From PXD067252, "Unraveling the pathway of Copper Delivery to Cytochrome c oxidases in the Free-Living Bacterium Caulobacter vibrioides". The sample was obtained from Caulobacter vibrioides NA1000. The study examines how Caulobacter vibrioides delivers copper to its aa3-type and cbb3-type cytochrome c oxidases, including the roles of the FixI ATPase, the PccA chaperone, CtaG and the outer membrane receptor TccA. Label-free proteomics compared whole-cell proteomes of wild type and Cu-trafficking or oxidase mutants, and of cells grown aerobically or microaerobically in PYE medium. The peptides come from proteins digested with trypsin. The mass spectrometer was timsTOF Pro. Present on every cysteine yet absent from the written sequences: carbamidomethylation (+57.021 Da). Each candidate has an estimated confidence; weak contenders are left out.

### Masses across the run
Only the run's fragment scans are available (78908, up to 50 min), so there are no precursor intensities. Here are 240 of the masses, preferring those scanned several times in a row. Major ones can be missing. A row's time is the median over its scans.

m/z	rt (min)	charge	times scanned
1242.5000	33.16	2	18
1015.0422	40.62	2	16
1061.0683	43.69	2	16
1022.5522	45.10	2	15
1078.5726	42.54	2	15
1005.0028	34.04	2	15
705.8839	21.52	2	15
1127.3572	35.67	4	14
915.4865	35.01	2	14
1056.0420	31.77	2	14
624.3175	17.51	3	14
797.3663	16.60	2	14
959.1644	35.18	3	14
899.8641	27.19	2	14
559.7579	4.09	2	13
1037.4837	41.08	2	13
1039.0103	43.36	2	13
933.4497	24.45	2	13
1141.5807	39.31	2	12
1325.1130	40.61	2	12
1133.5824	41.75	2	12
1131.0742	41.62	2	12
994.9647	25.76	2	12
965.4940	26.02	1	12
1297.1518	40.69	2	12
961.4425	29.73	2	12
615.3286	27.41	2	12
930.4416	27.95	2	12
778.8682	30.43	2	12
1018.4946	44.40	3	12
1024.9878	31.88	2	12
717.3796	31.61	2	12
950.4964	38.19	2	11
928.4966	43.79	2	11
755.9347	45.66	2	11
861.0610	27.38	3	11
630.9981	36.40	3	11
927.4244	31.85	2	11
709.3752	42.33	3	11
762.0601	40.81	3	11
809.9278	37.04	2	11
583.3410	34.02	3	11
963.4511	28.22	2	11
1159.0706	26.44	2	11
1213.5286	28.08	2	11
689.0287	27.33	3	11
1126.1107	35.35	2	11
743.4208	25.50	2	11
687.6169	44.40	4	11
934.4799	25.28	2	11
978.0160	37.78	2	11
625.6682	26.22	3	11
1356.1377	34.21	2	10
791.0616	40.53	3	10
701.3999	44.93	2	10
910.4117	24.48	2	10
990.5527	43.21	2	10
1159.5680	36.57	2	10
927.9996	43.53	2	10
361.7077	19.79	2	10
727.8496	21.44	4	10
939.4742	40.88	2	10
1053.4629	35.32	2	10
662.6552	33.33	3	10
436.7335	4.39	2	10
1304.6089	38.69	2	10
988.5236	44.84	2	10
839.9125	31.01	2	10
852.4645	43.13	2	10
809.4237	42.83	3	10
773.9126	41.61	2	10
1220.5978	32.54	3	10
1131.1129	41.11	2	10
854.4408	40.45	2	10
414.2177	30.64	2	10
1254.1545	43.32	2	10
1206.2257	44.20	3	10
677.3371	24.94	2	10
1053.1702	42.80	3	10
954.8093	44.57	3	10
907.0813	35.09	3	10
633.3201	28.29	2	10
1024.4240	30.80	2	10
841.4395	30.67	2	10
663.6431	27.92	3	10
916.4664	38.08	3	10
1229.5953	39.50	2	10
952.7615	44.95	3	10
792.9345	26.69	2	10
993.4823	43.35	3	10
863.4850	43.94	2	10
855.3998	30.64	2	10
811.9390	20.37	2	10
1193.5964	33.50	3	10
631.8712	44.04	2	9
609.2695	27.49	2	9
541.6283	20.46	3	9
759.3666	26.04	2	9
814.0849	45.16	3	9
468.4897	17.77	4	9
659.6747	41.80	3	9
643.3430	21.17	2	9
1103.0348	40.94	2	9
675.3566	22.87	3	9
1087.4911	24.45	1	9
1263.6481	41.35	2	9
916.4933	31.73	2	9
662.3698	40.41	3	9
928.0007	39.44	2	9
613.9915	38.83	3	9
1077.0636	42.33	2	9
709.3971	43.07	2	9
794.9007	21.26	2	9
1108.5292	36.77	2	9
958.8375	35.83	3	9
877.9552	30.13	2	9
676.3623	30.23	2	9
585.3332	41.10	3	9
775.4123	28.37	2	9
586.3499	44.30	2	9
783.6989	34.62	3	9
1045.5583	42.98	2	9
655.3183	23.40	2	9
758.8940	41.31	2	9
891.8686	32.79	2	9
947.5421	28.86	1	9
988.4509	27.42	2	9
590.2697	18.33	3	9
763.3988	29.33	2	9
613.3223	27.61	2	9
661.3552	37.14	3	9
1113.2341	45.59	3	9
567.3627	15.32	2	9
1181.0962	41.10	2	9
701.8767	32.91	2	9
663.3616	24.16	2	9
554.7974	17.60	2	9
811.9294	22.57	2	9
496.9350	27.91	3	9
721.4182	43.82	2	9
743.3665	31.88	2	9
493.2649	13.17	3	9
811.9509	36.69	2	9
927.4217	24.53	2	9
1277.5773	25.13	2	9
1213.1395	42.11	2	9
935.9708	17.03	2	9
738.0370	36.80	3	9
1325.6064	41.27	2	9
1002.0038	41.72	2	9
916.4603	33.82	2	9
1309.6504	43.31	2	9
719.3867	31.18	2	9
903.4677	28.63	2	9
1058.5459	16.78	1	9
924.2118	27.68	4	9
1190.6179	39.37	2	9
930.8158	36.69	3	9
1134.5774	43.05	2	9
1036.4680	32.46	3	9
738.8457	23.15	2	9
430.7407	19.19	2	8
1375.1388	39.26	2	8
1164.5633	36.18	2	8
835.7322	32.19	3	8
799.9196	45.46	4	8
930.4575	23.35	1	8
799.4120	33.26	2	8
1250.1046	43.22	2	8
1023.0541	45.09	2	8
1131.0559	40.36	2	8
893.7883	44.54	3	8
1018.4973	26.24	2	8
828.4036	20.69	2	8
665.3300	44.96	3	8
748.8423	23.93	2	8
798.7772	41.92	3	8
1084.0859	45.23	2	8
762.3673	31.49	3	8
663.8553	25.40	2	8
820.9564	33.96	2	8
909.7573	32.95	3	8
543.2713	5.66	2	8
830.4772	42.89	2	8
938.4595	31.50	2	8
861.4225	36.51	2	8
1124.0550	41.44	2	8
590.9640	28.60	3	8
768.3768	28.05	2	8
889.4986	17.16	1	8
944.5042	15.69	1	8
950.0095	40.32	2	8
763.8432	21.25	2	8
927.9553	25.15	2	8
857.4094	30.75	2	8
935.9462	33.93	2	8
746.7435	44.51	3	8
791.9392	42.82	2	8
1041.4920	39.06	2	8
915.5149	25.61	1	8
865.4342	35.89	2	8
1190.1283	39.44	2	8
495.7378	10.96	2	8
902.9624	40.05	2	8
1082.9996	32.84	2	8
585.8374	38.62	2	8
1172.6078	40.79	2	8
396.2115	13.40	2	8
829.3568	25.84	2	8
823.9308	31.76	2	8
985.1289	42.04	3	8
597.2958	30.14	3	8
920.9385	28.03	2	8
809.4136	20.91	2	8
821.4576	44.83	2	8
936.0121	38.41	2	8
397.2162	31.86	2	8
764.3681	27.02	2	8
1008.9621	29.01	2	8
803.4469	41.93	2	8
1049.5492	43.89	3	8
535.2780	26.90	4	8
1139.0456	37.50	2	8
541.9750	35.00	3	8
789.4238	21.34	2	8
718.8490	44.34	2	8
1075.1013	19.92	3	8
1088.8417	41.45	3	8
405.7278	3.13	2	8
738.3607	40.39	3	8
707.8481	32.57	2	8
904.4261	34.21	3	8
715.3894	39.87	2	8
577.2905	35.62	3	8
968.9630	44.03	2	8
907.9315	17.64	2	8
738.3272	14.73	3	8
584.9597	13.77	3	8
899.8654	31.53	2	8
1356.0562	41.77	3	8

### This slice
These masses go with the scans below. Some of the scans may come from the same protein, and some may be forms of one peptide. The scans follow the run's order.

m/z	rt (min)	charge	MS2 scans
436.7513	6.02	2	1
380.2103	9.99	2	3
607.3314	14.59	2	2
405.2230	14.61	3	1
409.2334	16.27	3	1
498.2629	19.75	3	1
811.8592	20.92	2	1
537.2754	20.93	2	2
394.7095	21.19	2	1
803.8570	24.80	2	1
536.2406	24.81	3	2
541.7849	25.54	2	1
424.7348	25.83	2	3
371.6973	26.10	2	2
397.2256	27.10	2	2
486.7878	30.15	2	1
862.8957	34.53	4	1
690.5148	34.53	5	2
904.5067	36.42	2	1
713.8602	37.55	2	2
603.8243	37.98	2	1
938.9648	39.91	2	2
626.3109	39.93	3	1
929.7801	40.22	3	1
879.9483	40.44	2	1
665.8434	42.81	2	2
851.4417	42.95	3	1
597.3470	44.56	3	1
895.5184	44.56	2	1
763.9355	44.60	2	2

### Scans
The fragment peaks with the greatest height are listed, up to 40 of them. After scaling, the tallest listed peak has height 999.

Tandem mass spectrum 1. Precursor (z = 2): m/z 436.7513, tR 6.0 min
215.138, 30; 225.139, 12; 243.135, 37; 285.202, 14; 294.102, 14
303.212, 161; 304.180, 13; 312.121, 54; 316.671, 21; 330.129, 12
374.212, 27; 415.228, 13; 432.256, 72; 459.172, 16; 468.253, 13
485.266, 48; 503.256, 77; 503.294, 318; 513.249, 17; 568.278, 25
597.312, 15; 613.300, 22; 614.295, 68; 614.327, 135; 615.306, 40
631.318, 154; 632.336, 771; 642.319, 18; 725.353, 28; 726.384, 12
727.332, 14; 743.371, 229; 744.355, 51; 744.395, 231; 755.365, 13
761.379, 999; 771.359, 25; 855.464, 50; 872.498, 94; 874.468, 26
Peak assignments: {"y3": 374.21, "y4": 503.26, "y5": 631.32, "y6": 744.40, "y5-H2O": 613.30, "y5-NH3": 614.30, "y6-H2O": 726.38, "precursor": 872.50}
Proposed sequence: KLQEAQR
Certainty: 90%
Likely interfering peptide: IEEAEKR (2+, m/z 437.74): b2 243.14, y2 303.21, y3 432.26, y4 503.29, y5 632.34, y6 761.38

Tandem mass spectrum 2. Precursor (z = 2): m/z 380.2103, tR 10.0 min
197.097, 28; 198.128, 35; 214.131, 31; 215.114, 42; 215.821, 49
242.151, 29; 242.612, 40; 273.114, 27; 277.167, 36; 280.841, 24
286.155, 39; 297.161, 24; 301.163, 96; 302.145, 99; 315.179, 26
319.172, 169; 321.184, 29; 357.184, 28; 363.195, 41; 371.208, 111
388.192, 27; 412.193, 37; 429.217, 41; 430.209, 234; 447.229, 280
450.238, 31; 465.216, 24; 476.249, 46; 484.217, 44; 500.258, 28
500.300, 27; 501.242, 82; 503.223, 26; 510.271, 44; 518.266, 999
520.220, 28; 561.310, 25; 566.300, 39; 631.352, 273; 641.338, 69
Peak assignments: {"y3": 319.17, "y4": 447.23, "y5": 518.27, "y6": 631.35, "b2": 242.15, "y2-H2O": 214.13, "y2-NH3": 215.11, "y3-H2O": 301.16, "y3-NH3": 302.15, "y4-H2O": 429.22, "y4-NH3": 430.21, "y5-H2O": 500.26, "y5-NH3": 501.24, "b5-H2O": 510.27, "precursor-H2O 2+": 371.21}
Proposed sequence: QLAQSGR
Certainty: 99%

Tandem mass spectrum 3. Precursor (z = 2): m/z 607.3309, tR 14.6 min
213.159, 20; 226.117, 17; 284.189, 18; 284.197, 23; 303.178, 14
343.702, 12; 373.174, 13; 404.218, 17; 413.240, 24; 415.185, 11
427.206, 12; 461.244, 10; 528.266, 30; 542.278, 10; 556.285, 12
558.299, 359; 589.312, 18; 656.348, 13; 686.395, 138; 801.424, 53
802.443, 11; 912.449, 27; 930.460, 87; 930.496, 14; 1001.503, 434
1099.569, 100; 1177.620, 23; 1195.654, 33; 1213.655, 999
Peak assignments: {"y3": 303.18, "y5": 461.24, "y6": 558.30, "y7": 686.40, "y7 2+": 343.70, "y8": 801.42, "y9": 930.46, "y10": 1001.50, "b2": 213.16, "b3": 284.20, "b4": 413.24, "b5": 528.27, "y9-H2O": 912.45, "y11-NH3 2+": 542.28, "precursor": 1213.66, "int EDK": 373.17, "int VAED": 415.19}
Proposed sequence: LVAEDKPGTGAR
Certainty: 99%

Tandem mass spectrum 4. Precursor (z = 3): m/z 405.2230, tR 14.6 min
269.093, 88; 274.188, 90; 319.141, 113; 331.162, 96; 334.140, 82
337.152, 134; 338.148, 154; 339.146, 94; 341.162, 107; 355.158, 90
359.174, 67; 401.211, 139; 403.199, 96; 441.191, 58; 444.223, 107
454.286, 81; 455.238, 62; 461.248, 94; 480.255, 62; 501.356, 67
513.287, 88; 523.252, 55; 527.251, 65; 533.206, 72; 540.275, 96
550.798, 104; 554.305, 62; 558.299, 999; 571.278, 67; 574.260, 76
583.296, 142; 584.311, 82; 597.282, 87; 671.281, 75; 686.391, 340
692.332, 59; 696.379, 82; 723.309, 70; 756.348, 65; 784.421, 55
Same neutral mass as scan 3, in a different charge state and at about the same time. Shared peaks include scan 3's y5, y6 and y7.
Peak assignments: {"y5": 461.25, "y6": 558.30, "y7": 686.39, "y8 2+": 401.21, "y11 2+": 550.80, "y5-NH3": 444.22}
Proposed sequence: LVAEDKPGTGAR
Certainty: 90%

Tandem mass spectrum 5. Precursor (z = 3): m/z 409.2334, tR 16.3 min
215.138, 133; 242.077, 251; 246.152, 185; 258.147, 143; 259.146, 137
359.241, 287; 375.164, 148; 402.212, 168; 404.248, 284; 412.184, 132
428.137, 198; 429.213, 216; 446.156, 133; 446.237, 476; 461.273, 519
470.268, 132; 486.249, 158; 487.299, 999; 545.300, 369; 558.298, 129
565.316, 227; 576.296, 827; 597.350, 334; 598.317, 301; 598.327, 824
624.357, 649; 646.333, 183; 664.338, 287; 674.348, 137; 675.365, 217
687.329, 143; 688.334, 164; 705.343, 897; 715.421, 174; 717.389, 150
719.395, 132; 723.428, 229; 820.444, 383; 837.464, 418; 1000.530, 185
Peak assignments: {"y2": 246.15, "y3": 359.24, "y4": 487.30, "y5": 624.36, "y6": 723.43, "y7": 837.46, "y8": 1000.53, "y4-NH3": 470.27, "y7-NH3": 820.44, "int PYN": 375.16}
Proposed sequence: KPYNVHQIAR
Certainty: 99%
Likely interfering peptide: LEDGSGLK (2+, m/z 409.72): y4 404.25, y5 461.27, y6 576.30, y7 705.34

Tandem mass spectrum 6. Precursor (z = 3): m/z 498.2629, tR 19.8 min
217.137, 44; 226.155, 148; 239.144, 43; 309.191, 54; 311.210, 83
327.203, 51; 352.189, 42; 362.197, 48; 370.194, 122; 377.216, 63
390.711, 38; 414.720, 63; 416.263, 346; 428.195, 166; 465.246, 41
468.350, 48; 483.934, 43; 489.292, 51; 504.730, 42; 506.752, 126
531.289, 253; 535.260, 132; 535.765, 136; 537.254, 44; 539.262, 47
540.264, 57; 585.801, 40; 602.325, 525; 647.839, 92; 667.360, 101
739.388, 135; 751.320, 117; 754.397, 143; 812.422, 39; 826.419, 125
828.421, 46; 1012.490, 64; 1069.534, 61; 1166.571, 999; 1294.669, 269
Peak assignments: {"y4": 416.26, "y5": 531.29, "y6": 602.33, "y7": 739.39, "y7 2+": 370.19, "y8": 826.42, "y9": 1012.49, "y9 2+": 506.75, "y10": 1069.53, "y10 2+": 535.26, "y11": 1166.57, "y12": 1294.67, "y12 2+": 647.84, "b3": 327.20, "b6": 667.36, "b7": 754.40, "b10 2+": 539.26, "b3-H2O": 309.19, "int PK": 226.16, "int PGWS": 428.20, "y10 2+ M+1": 535.77}
Proposed sequence: TPKPGWSHADVAAR
Certainty: 99%

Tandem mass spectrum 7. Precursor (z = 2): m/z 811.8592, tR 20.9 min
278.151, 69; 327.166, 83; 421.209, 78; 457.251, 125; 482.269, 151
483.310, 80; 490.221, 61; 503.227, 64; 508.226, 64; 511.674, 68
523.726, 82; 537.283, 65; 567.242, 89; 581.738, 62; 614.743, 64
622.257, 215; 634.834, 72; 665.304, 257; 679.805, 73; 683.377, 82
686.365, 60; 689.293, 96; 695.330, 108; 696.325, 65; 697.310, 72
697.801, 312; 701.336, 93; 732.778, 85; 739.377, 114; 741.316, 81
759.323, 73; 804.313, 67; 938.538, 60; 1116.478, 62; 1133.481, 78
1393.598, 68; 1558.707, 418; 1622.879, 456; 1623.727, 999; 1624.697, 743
Peak assignments: {"y4": 508.23, "y5": 622.26, "y6": 759.32, "y8 2+": 523.73, "y9": 1133.48, "y9 2+": 567.24, "y11": 1393.60, "y11 2+": 697.31, "b4": 327.17, "b5": 490.22, "y6-H2O": 741.32, "y11-CH4SO 2+": 665.30}
Proposed sequence: SAAPYSTWHNGM[+15.9949]ER
Certainty: 99%

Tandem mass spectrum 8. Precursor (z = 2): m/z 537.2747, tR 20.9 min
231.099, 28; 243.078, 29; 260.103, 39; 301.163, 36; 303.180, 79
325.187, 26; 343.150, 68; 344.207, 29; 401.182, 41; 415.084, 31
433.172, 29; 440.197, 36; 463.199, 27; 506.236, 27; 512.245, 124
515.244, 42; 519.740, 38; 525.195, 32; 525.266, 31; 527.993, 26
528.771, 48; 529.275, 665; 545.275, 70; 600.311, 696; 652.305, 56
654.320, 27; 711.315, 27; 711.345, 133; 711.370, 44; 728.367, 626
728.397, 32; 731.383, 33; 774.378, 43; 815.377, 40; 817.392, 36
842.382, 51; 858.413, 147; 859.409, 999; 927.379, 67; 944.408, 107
Peak assignments: {"y2": 303.18, "y4": 529.28, "y5": 600.31, "y6": 728.37, "y7": 859.41, "b5": 545.28, "y4-NH3": 512.25, "y6-NH3": 711.35, "y7-NH3": 842.38}
Proposed sequence: TIMQAPEQR
Certainty: 99%

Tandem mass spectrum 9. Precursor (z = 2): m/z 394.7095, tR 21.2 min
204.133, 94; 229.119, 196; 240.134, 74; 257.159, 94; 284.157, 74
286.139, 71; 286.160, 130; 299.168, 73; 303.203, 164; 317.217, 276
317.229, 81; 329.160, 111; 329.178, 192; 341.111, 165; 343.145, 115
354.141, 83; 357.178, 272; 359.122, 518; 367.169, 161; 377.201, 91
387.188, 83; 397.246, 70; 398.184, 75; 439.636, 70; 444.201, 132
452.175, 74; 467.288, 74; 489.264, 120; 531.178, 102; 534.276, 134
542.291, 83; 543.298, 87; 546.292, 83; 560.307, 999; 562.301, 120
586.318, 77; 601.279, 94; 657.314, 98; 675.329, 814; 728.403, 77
Peak assignments: {"y2": 204.13, "y3": 317.22, "y5": 489.26, "y6": 560.31, "y7": 675.33, "b2": 229.12, "b4": 357.18, "y6-H2O": 542.29, "y7-H2O": 657.31, "y7-H2O 2+": 329.16, "int GDI": 286.14}
Proposed sequence: LDAGDIGK
Certainty: 99%

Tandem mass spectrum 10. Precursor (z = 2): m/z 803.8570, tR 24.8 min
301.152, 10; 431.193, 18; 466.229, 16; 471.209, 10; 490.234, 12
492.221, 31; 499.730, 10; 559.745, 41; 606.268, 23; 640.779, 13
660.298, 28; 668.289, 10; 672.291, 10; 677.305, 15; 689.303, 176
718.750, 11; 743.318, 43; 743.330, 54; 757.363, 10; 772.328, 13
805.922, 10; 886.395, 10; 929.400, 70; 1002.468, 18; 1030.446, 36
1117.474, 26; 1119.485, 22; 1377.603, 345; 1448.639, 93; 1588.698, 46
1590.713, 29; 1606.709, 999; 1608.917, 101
Relative to scan 7, the neutral mass is about 16.00 Da lighter. Moved by the same mass, divided by the ion's charge: that scan's y4 to 492.22, y6 to 743.33, y9 to 1117.47, y11 to 1377.60, y11 2+ to 689.30.
Peak assignments: {"y4": 492.22, "y5": 606.27, "y6": 743.33, "y7": 929.40, "y8": 1030.45, "y9": 1117.47, "y10 2+": 640.78, "y11": 1377.60, "y11 2+": 689.30, "y12": 1448.64, "b5": 490.23, "b7-H2O": 660.30, "precursor": 1606.71}
Proposed sequence: SAAPYSTWHNGMER
Certainty: 99%

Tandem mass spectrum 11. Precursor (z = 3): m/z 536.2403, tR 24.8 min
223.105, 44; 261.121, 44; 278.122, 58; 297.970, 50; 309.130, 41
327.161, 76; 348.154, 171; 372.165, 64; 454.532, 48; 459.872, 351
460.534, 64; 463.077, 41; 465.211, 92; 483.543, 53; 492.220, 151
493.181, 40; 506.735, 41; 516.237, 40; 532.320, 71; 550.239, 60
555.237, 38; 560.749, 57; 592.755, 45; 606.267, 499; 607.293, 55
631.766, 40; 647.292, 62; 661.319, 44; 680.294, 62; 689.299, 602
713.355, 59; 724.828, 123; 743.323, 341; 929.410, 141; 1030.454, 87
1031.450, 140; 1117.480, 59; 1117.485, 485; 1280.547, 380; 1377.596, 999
Same neutral mass as scan 10, in a different charge state and at about the same time. The peaks in common include scan 10's y4, y5, y6, y7, y8, y9, y11 and y11 2+.
Peak assignments: {"y4": 492.22, "y5": 606.27, "y6": 743.32, "y6 2+": 372.17, "y7": 929.41, "y7 2+": 465.21, "y8": 1030.45, "y9": 1117.49, "y10": 1280.55, "y11": 1377.60, "y11 2+": 689.30, "y11 3+": 459.87, "y12 2+": 724.83, "b4": 327.16, "y9-H2O 2+": 550.24, "y10-H2O 2+": 631.77, "y11-H2O 2+": 680.29, "int PY": 261.12, "int HNG": 309.13, "int PYS": 348.15}
Proposed sequence: SAAPYSTWHNGMER
Certainty: 99%

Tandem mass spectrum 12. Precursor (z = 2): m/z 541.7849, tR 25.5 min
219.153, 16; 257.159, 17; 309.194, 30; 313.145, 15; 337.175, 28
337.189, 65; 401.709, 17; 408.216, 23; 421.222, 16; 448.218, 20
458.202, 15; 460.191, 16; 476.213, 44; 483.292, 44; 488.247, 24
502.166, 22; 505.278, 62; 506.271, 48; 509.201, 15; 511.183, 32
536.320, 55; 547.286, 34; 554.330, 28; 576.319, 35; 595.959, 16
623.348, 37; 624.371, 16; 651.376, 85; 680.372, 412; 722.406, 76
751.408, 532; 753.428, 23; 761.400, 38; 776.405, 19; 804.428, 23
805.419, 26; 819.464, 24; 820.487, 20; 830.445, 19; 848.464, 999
Peak assignments: {"y4": 536.32, "y5": 623.35, "y6": 680.37, "y7": 751.41, "y8": 848.46, "y9 2+": 506.27, "y2-NH3": 257.16, "y8-H2O": 830.45, "int PAGSY": 476.21}
Proposed sequence: AYPAGSYVVR
Certainty: 99%

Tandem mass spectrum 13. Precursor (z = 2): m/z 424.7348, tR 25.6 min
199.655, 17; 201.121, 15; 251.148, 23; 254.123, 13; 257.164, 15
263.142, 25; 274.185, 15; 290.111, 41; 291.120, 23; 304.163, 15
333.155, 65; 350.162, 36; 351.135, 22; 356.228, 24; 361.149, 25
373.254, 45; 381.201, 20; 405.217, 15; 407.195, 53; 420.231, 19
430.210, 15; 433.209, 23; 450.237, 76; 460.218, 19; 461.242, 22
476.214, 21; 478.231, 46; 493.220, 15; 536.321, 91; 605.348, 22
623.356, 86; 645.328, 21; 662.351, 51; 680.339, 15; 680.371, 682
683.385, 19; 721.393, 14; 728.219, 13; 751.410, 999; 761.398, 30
Relative to scan 12, this peptide measures about 234.10 Da lighter. Shared peaks include scan 12's y4, y5, y6 and y7.
Peak assignments: {"y2": 274.19, "y3": 373.25, "y4": 536.32, "y5": 623.36, "y6": 680.37, "y7": 751.41, "b5": 476.21, "y2-NH3": 257.16, "y3-NH3": 356.23, "y5-H2O": 605.35, "y6-H2O": 662.35, "int GSYV": 407.20}
Proposed sequence: PAGSYVVR
Certainty: 99%

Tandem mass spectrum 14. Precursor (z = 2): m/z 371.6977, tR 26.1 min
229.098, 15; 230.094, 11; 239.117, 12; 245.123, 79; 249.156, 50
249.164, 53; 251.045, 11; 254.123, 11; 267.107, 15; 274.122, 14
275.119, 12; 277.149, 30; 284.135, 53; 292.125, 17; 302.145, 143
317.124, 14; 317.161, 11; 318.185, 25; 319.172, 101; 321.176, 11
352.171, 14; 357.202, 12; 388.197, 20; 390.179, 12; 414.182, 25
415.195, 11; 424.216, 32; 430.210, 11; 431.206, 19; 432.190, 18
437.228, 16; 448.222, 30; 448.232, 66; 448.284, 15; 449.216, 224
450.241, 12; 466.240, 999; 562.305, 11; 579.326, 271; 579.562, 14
Peak assignments: {"y3": 319.17, "b4": 424.22, "y3-NH3": 302.15, "y4-NH3": 430.21}
Proposed sequence: [-17.0265]-QLAQSGR
Certainty: 60%

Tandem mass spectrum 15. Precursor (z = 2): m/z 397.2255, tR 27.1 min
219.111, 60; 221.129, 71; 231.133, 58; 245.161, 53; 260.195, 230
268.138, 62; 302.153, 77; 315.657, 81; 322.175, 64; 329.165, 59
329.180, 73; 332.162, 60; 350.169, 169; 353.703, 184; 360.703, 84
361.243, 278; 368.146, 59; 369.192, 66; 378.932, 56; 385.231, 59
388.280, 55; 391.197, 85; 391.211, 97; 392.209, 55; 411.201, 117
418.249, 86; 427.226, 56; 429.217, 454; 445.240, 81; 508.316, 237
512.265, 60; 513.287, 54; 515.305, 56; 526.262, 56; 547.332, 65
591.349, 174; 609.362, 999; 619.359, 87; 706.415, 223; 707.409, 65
Peak assignments: {"y2": 260.20, "y3": 361.24, "y4": 508.32, "y5": 609.36, "y6": 706.42, "y5-H2O": 591.35, "int TFT-H2O": 332.16, "int TFT": 350.17}
Proposed sequence: SPTFTIK
Certainty: 99%

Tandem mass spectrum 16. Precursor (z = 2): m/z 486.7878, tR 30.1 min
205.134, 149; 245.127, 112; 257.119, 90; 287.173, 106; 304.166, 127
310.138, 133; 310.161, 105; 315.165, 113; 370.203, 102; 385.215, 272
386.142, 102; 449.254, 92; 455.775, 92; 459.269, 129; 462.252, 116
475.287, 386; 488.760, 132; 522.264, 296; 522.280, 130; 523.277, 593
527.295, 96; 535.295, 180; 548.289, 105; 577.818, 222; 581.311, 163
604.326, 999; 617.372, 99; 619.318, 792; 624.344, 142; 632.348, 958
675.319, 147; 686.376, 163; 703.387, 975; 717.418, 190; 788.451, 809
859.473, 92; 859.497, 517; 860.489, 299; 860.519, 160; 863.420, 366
Peak assignments: {"y5": 475.29, "y6": 604.33, "y7": 717.42, "y8": 788.45, "y9": 859.50, "y3-H2O": 287.17}
Proposed sequence: IAAIELGGTK
Certainty: 99%

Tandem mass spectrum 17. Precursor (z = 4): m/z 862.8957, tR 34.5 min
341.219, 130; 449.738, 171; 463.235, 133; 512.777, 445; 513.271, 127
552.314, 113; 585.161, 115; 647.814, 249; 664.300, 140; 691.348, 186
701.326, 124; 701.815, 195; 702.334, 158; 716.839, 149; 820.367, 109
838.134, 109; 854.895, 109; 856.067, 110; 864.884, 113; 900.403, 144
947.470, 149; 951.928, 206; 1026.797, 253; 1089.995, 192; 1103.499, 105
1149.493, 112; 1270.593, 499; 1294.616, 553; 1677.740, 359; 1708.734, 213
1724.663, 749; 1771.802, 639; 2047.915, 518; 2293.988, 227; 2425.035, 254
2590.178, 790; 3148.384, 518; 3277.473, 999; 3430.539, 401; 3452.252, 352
Peak assignments: {"y3": 341.22, "y6": 552.31, "y12": 1294.62, "y12 2+": 647.81, "y16": 1771.80, "y18": 2047.92, "y19 2+": 1090.00, "y20": 2293.99, "y21": 2425.04, "y27": 3148.38, "b6": 691.35, "b8 2+": 463.24, "b9 2+": 512.78, "b11": 1270.59, "b12 2+": 701.33, "b14": 1677.74, "b16 2+": 951.93}
Proposed sequence: TAQAYRPHVMDMFEPQDHPHDTEYPGGPPK
Certainty: 90%

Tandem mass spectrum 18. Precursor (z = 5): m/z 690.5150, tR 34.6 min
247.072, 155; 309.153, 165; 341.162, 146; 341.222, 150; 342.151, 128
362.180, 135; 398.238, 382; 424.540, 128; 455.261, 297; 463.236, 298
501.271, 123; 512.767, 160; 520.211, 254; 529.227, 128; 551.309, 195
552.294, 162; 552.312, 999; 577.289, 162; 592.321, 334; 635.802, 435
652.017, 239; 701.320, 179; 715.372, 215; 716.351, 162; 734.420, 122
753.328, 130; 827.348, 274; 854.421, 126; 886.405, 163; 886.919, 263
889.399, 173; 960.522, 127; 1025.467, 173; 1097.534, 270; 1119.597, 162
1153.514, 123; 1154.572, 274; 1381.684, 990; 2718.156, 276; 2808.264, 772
Same neutral mass as scan 17, in a different charge state and at about the same time. The peaks in common include that scan's b8 2+, b9 2+, b12 2+, y3 and y6.
Peak assignments: {"y3": 341.22, "y4": 398.24, "y5": 455.26, "y6": 552.31, "y7": 715.37, "y16 2+": 886.41, "b8 2+": 463.24, "b9 2+": 512.77, "b11 2+": 635.80, "b12 2+": 701.32, "int PGGP": 309.15}
Proposed sequence: TAQAYRPHVMDMFEPQDHPHDTEYPGGPPK
Certainty: 90%

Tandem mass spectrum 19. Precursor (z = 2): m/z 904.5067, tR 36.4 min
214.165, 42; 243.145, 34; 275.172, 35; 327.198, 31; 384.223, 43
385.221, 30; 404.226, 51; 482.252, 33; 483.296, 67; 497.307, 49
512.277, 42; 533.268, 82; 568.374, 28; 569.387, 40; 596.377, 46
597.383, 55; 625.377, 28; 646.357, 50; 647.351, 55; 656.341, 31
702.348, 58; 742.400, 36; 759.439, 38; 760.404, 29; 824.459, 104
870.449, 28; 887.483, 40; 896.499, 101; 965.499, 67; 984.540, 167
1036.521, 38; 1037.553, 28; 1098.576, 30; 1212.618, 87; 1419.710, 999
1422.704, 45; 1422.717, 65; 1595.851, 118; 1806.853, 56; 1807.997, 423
Peak assignments: {"y3": 404.23, "y4": 533.27, "y5": 646.36, "y6": 759.44, "y7": 887.48, "y8": 984.54, "y9": 1098.58, "y11": 1212.62, "y16": 1595.85, "b6": 497.31, "b7": 596.38, "b10": 824.46, "y6-NH3": 742.40, "y12-H2O 2+": 647.35, "precursor": 1808.00}
Proposed sequence: VIIGGGVGGNPQLLEQTR
Certainty: 99%

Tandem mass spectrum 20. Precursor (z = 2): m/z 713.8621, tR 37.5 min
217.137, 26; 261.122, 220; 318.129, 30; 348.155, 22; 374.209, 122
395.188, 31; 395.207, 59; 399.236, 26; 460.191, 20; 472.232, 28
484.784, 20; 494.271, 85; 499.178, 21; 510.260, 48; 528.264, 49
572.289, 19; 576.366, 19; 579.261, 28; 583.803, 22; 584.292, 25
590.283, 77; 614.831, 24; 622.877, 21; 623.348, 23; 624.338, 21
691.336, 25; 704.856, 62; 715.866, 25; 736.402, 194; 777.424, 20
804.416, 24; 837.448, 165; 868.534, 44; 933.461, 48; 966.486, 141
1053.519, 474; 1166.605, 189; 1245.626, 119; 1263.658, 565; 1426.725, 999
Peak assignments: {"y9": 1053.52, "y10": 1166.61, "y10 2+": 583.80, "b2": 261.12, "b3": 374.21, "b5-H2O": 584.29, "precursor-H2O 2+": 704.86, "precursor": 1426.73}
Proposed sequence: M[+15.9949]LLNNVDHADLR
Certainty: 60%

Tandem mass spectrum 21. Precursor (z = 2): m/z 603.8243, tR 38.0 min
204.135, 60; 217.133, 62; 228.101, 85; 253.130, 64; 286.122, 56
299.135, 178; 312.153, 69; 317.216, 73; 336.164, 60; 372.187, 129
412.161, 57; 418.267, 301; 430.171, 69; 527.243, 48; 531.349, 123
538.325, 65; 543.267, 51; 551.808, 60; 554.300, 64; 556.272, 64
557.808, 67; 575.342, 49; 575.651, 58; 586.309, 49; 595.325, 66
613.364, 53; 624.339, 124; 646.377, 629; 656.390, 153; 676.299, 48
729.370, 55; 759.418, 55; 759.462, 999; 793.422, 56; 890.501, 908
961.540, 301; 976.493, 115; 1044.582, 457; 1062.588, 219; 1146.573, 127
Peak assignments: {"y2": 204.14, "y3": 317.22, "y4": 418.27, "y5": 531.35, "y6": 646.38, "y7": 759.46, "y8": 890.50, "y9": 961.54, "y10": 1062.59, "b7": 676.30, "y10-H2O": 1044.58, "b3-H2O": 228.10, "b4-H2O": 299.14, "b5-H2O": 430.17}
Proposed sequence: GSTAMLDITLGK
Certainty: 99%

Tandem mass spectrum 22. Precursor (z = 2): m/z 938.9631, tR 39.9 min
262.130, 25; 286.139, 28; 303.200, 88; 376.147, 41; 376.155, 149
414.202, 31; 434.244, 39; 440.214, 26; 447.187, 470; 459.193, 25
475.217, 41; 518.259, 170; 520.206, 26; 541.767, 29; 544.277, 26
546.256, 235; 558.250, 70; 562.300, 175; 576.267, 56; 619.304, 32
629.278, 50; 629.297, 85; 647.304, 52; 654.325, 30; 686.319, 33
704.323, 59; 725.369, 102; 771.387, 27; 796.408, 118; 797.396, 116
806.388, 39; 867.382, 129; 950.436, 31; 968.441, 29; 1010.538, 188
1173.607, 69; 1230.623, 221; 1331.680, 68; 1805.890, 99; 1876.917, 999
Peak assignments: {"y3": 303.20, "y4": 434.24, "y5": 562.30, "y6": 725.37, "y7": 796.41, "y9": 1010.54, "y10": 1173.61, "y11": 1230.62, "y12": 1331.68, "y16": 1805.89, "b4": 447.19, "b5": 546.26, "b6": 647.30, "b7": 704.32, "b8": 867.38, "b9": 968.44, "b6-H2O": 629.30, "b7-H2O": 686.32, "b9-H2O": 950.44, "a5": 518.26, "precursor": 1876.92, "int PYDV": 475.22, "int PYDVT": 576.27}
Proposed sequence: APYDVTGYTLAYQMGVK
Certainty: 99%

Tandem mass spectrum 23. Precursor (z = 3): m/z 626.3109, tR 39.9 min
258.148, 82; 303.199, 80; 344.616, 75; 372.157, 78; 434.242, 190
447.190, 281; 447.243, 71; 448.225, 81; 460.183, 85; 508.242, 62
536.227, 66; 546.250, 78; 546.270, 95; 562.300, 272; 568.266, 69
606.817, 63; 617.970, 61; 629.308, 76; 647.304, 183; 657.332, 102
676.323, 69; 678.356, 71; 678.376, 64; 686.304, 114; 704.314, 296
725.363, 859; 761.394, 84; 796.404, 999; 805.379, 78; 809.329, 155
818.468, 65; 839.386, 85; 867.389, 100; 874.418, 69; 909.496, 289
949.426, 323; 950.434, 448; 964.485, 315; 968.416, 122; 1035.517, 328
The same neutral mass as scan 22, at another charge and at about the same time. Recurring here: scan 22's b6, b7, b8, y3, y4, y5, y6 and y7.
Peak assignments: {"y3": 303.20, "y4": 434.24, "y5": 562.30, "y6": 725.36, "y7": 796.40, "y8": 909.50, "b4": 447.19, "b5": 546.25, "b6": 647.30, "b7": 704.31, "b8": 867.39, "y11-H2O 2+": 606.82, "y12-H2O 2+": 657.33, "b7-H2O": 686.30, "b9-H2O": 950.43, "a8": 839.39}
Proposed sequence: APYDVTGYTLAYQMGVK
Certainty: 99%

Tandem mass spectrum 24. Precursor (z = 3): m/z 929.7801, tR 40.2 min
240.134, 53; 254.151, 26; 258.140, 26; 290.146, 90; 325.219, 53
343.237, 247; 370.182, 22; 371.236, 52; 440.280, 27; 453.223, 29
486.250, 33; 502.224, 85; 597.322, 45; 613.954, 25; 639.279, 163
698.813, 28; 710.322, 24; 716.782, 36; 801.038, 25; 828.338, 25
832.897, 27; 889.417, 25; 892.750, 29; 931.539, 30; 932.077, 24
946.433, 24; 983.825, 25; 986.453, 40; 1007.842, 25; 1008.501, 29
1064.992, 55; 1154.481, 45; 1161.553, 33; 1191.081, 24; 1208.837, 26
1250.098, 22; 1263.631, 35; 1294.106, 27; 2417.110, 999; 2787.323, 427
Peak assignments: {"y2": 290.15, "y4": 502.22, "y5": 639.28, "y8": 986.45, "y17 2+": 946.43, "y22": 2417.11, "y24 2+": 1294.11, "b3": 258.14, "b4": 371.24, "b6": 597.32, "b3-H2O": 240.13, "precursor": 2787.32}
Proposed sequence: LSGIPEGELDSQGGNALYAYIHPDDR
Certainty: 90%

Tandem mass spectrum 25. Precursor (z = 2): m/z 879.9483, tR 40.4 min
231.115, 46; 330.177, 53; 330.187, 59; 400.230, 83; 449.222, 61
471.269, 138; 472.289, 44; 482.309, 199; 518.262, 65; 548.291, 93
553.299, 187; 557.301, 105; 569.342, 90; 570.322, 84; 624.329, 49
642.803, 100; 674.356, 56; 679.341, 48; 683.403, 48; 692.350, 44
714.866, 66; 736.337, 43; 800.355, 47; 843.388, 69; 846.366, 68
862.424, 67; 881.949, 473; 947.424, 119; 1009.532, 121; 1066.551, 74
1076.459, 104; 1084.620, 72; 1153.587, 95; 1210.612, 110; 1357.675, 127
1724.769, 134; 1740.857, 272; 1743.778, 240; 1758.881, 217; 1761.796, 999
Peak assignments: {"y4": 482.31, "y5": 569.34, "y9": 1009.53, "y10": 1066.55, "y11": 1153.59, "y12": 1210.61, "y13": 1357.68, "y13 2+": 679.34, "y14 2+": 714.87, "b2": 231.12, "b3": 330.19, "b5": 548.29, "b7": 692.35, "b11": 1076.46, "int MVAF": 449.22}
Proposed sequence: VMVAFGSGPDDLSPPLR selected as M+1
Certainty: 99%

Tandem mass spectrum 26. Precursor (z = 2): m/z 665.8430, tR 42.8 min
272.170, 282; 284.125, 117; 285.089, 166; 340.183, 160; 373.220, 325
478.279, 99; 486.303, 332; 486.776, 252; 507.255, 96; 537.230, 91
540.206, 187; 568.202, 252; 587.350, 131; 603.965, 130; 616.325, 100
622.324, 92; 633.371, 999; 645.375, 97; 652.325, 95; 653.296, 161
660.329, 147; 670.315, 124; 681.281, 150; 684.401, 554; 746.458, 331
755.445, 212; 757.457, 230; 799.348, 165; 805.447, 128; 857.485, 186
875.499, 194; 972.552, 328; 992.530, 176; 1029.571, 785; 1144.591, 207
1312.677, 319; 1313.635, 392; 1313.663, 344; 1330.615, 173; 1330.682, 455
Peak assignments: {"y2": 272.17, "y3": 373.22, "y4": 486.30, "y5": 633.37, "y6": 746.46, "y7": 875.50, "y8": 972.55, "y8 2+": 486.78, "y9": 1029.57, "y10": 1144.59, "y7-H2O": 857.49, "precursor": 1330.68, "int GPE": 284.13}
Proposed sequence: WDGPELFLTPR
Certainty: 99%

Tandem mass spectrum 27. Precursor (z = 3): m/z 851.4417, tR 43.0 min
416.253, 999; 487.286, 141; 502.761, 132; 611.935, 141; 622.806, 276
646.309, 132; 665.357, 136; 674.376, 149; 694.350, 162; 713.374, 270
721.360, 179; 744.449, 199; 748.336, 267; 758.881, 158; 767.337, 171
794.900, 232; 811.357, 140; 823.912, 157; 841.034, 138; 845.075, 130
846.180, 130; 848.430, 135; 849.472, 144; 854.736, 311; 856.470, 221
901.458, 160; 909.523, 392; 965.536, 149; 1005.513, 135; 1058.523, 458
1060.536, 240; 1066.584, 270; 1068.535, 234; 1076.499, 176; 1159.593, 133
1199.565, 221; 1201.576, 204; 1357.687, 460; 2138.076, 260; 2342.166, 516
Peak assignments: {"y4": 416.25, "y5": 487.29, "y11": 965.54, "y12": 1066.58, "b10": 1058.52, "b11 2+": 622.81, "b12": 1357.69, "b21-NH3 2+": 1060.54}
Proposed sequence: RTPEGGFALEWLETGGPPAVAPATK
Certainty: 90%

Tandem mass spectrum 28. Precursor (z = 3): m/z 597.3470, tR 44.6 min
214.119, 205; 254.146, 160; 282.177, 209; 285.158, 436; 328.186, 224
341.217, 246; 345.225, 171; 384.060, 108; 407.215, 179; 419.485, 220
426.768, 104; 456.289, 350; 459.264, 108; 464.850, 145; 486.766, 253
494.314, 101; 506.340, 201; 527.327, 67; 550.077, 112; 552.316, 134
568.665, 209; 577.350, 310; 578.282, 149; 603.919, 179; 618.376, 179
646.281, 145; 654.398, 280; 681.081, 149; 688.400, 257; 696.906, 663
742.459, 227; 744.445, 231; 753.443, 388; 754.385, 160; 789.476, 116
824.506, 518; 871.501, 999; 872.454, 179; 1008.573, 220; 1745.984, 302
Peak assignments: {"y3": 345.23, "y4": 459.26, "y7": 742.46, "y8": 871.50, "y13 2+": 696.91, "y14 2+": 753.44, "b3": 214.12, "b4": 285.16, "y10-H2O 2+": 552.32, "y14-H2O 2+": 744.45}
Proposed sequence: AAAALSLALHELAVNAVR
Certainty: 90%

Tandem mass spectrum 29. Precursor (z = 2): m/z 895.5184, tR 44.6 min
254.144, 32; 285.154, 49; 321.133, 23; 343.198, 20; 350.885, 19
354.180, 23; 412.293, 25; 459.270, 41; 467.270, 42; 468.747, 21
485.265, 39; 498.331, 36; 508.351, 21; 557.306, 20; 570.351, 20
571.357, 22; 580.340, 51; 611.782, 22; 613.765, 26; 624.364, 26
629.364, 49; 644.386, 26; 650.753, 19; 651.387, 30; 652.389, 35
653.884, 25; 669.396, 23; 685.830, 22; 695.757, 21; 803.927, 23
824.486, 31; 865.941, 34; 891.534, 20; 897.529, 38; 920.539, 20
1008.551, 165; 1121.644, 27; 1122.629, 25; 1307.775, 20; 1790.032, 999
Peak assignments: {"y4": 459.27, "y6": 629.36, "y9": 1008.55, "y10": 1121.64, "y16 2+": 824.49, "b4": 285.15, "b6": 485.27, "b8": 669.40, "y12-H2O 2+": 644.39, "b6-H2O": 467.27, "b7-H2O": 580.34, "b8-H2O": 651.39, "precursor": 1790.03, "int AALS": 343.20}
Proposed sequence: AAAALSLALHELAVNAVR
Certainty: 90%

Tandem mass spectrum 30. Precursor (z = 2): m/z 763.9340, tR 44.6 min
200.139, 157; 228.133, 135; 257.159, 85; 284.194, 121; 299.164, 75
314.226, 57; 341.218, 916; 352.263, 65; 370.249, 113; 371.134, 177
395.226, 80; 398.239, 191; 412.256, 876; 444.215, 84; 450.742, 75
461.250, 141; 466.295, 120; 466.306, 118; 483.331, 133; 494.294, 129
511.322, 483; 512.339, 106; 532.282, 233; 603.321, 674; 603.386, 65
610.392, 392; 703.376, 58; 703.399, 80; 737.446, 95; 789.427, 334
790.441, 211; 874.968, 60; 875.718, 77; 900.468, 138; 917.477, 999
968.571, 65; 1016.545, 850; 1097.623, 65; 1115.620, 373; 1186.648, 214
Peak assignments: {"y4": 461.25, "y5": 532.28, "y6": 603.32, "y8": 789.43, "y9": 917.48, "y10": 1016.55, "y11": 1115.62, "y12": 1186.65, "b2": 228.13, "b3": 341.22, "b4": 412.26, "b5": 511.32, "b6": 610.39, "y4-NH3": 444.22, "y9-NH3": 900.47, "y11-H2O": 1097.62, "b4-NH3": 395.23, "b5-NH3": 494.29, "a2": 200.14, "a5": 483.33, "int LAV": 284.19, "int AVVQ": 398.24}
Proposed sequence: NLLAVVQSVAAQSAR
Certainty: 99%

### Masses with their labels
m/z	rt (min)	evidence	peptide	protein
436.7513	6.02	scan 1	KLQEAQR	histidine kinase (A0A0H3CCT3)
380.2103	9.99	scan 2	QLAQSGR	histidine kinase (A0A0H3CCT3)
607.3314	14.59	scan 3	LVAEDKPGTGAR	M14 peptidase-family protein (A0A0H3C6B8)
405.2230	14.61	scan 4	LVAEDKPGTGAR	M14 peptidase-family protein (A0A0H3C6B8)
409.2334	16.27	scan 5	KPYNVHQIAR	histidine kinase (A0A0H3CCT3)
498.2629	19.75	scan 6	TPKPGWSHADVAAR	fructokinase (A0A0H3C5W7)
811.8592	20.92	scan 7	SAAPYSTWHNGM[+15.9949]ER	M14 peptidase-family protein (A0A0H3C6B8)
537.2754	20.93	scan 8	TIMQAPEQR	M14 peptidase-family protein (A0A0H3C6B8)
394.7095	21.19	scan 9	LDAGDIGK	M14 peptidase-family protein (A0A0H3C6B8)
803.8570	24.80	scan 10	SAAPYSTWHNGMER	M14 peptidase-family protein (A0A0H3C6B8)
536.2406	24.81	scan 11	SAAPYSTWHNGMER	M14 peptidase-family protein (A0A0H3C6B8)
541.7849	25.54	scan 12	AYPAGSYVVR	M14 peptidase-family protein (A0A0H3C6B8)
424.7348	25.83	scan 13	PAGSYVVR	M14 peptidase-family protein (A0A0H3C6B8)
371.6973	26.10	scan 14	[-17.0265]-QLAQSGR (uncertain)	histidine kinase (A0A0H3CCT3), if the peptide is right
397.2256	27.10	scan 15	SPTFTIK	M14 peptidase-family protein (A0A0H3C6B8)
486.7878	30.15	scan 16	IAAIELGGTK	fructokinase (A0A0H3C5W7)
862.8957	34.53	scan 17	TAQAYRPHVMDMFEPQDHPHDTEYPGGPPK	M14 peptidase-family protein (A0A0H3C6B8)
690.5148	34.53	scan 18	TAQAYRPHVMDMFEPQDHPHDTEYPGGPPK	M14 peptidase-family protein (A0A0H3C6B8)
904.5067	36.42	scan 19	VIIGGGVGGNPQLLEQTR	fructokinase (A0A0H3C5W7)
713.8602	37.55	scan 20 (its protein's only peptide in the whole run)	M[+15.9949]LLNNVDHADLR (uncertain)	Peptide ABC transporter permease (Q9A9I0), if the peptide is right (rests on one peptide)
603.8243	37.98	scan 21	GSTAMLDITLGK	M14 peptidase-family protein (A0A0H3C6B8)
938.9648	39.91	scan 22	APYDVTGYTLAYQMGVK	M14 peptidase-family protein (A0A0H3C6B8)
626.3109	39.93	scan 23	APYDVTGYTLAYQMGVK	M14 peptidase-family protein (A0A0H3C6B8)
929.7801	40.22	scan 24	LSGIPEGELDSQGGNALYAYIHPDDR	histidine kinase (A0A0H3CCT3)
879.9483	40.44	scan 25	VMVAFGSGPDDLSPPLR selected as M+1	fructokinase (A0A0H3C5W7)
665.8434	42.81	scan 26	WDGPELFLTPR	histidine kinase (A0A0H3CCT3)
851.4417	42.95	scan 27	RTPEGGFALEWLETGGPPAVAPATK	histidine kinase (A0A0H3CCT3)
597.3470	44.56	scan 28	AAAALSLALHELAVNAVR	histidine kinase (A0A0H3CCT3)
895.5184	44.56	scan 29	AAAALSLALHELAVNAVR	histidine kinase (A0A0H3CCT3)
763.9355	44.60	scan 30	NLLAVVQSVAAQSAR	histidine kinase (A0A0H3CCT3)

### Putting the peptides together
- Scans 1, 2, 5, 24, 26, 27, 28, 29 and 30: 8 peptides of histidine kinase (CCNA_03675, A0A0H3CCT3). These scans cover residues 183-208, 218-224, 270-276, 289-303, 357-385, 402-426 and 594-603 of its 612 residues. Scan 14 may belong here too.
- Scans 3, 4, 7, 8, 9, 10, 11, 12, 13, 15, 17, 18, 21, 22 and 23: 10 peptides of M14 peptidase-family protein (CCNA_01036, A0A0H3C6B8). These scans cover residues 313-338, 465-473, 517-573, 725-732, 865-871 and 902-913 of its 949 residues.
- Scans 6, 16, 19 and 25: 4 peptides of fructokinase (CCNA_01192, A0A0H3C5W7). These scans cover residues 9-35, 85-98 and 235-252 of its 307 residues.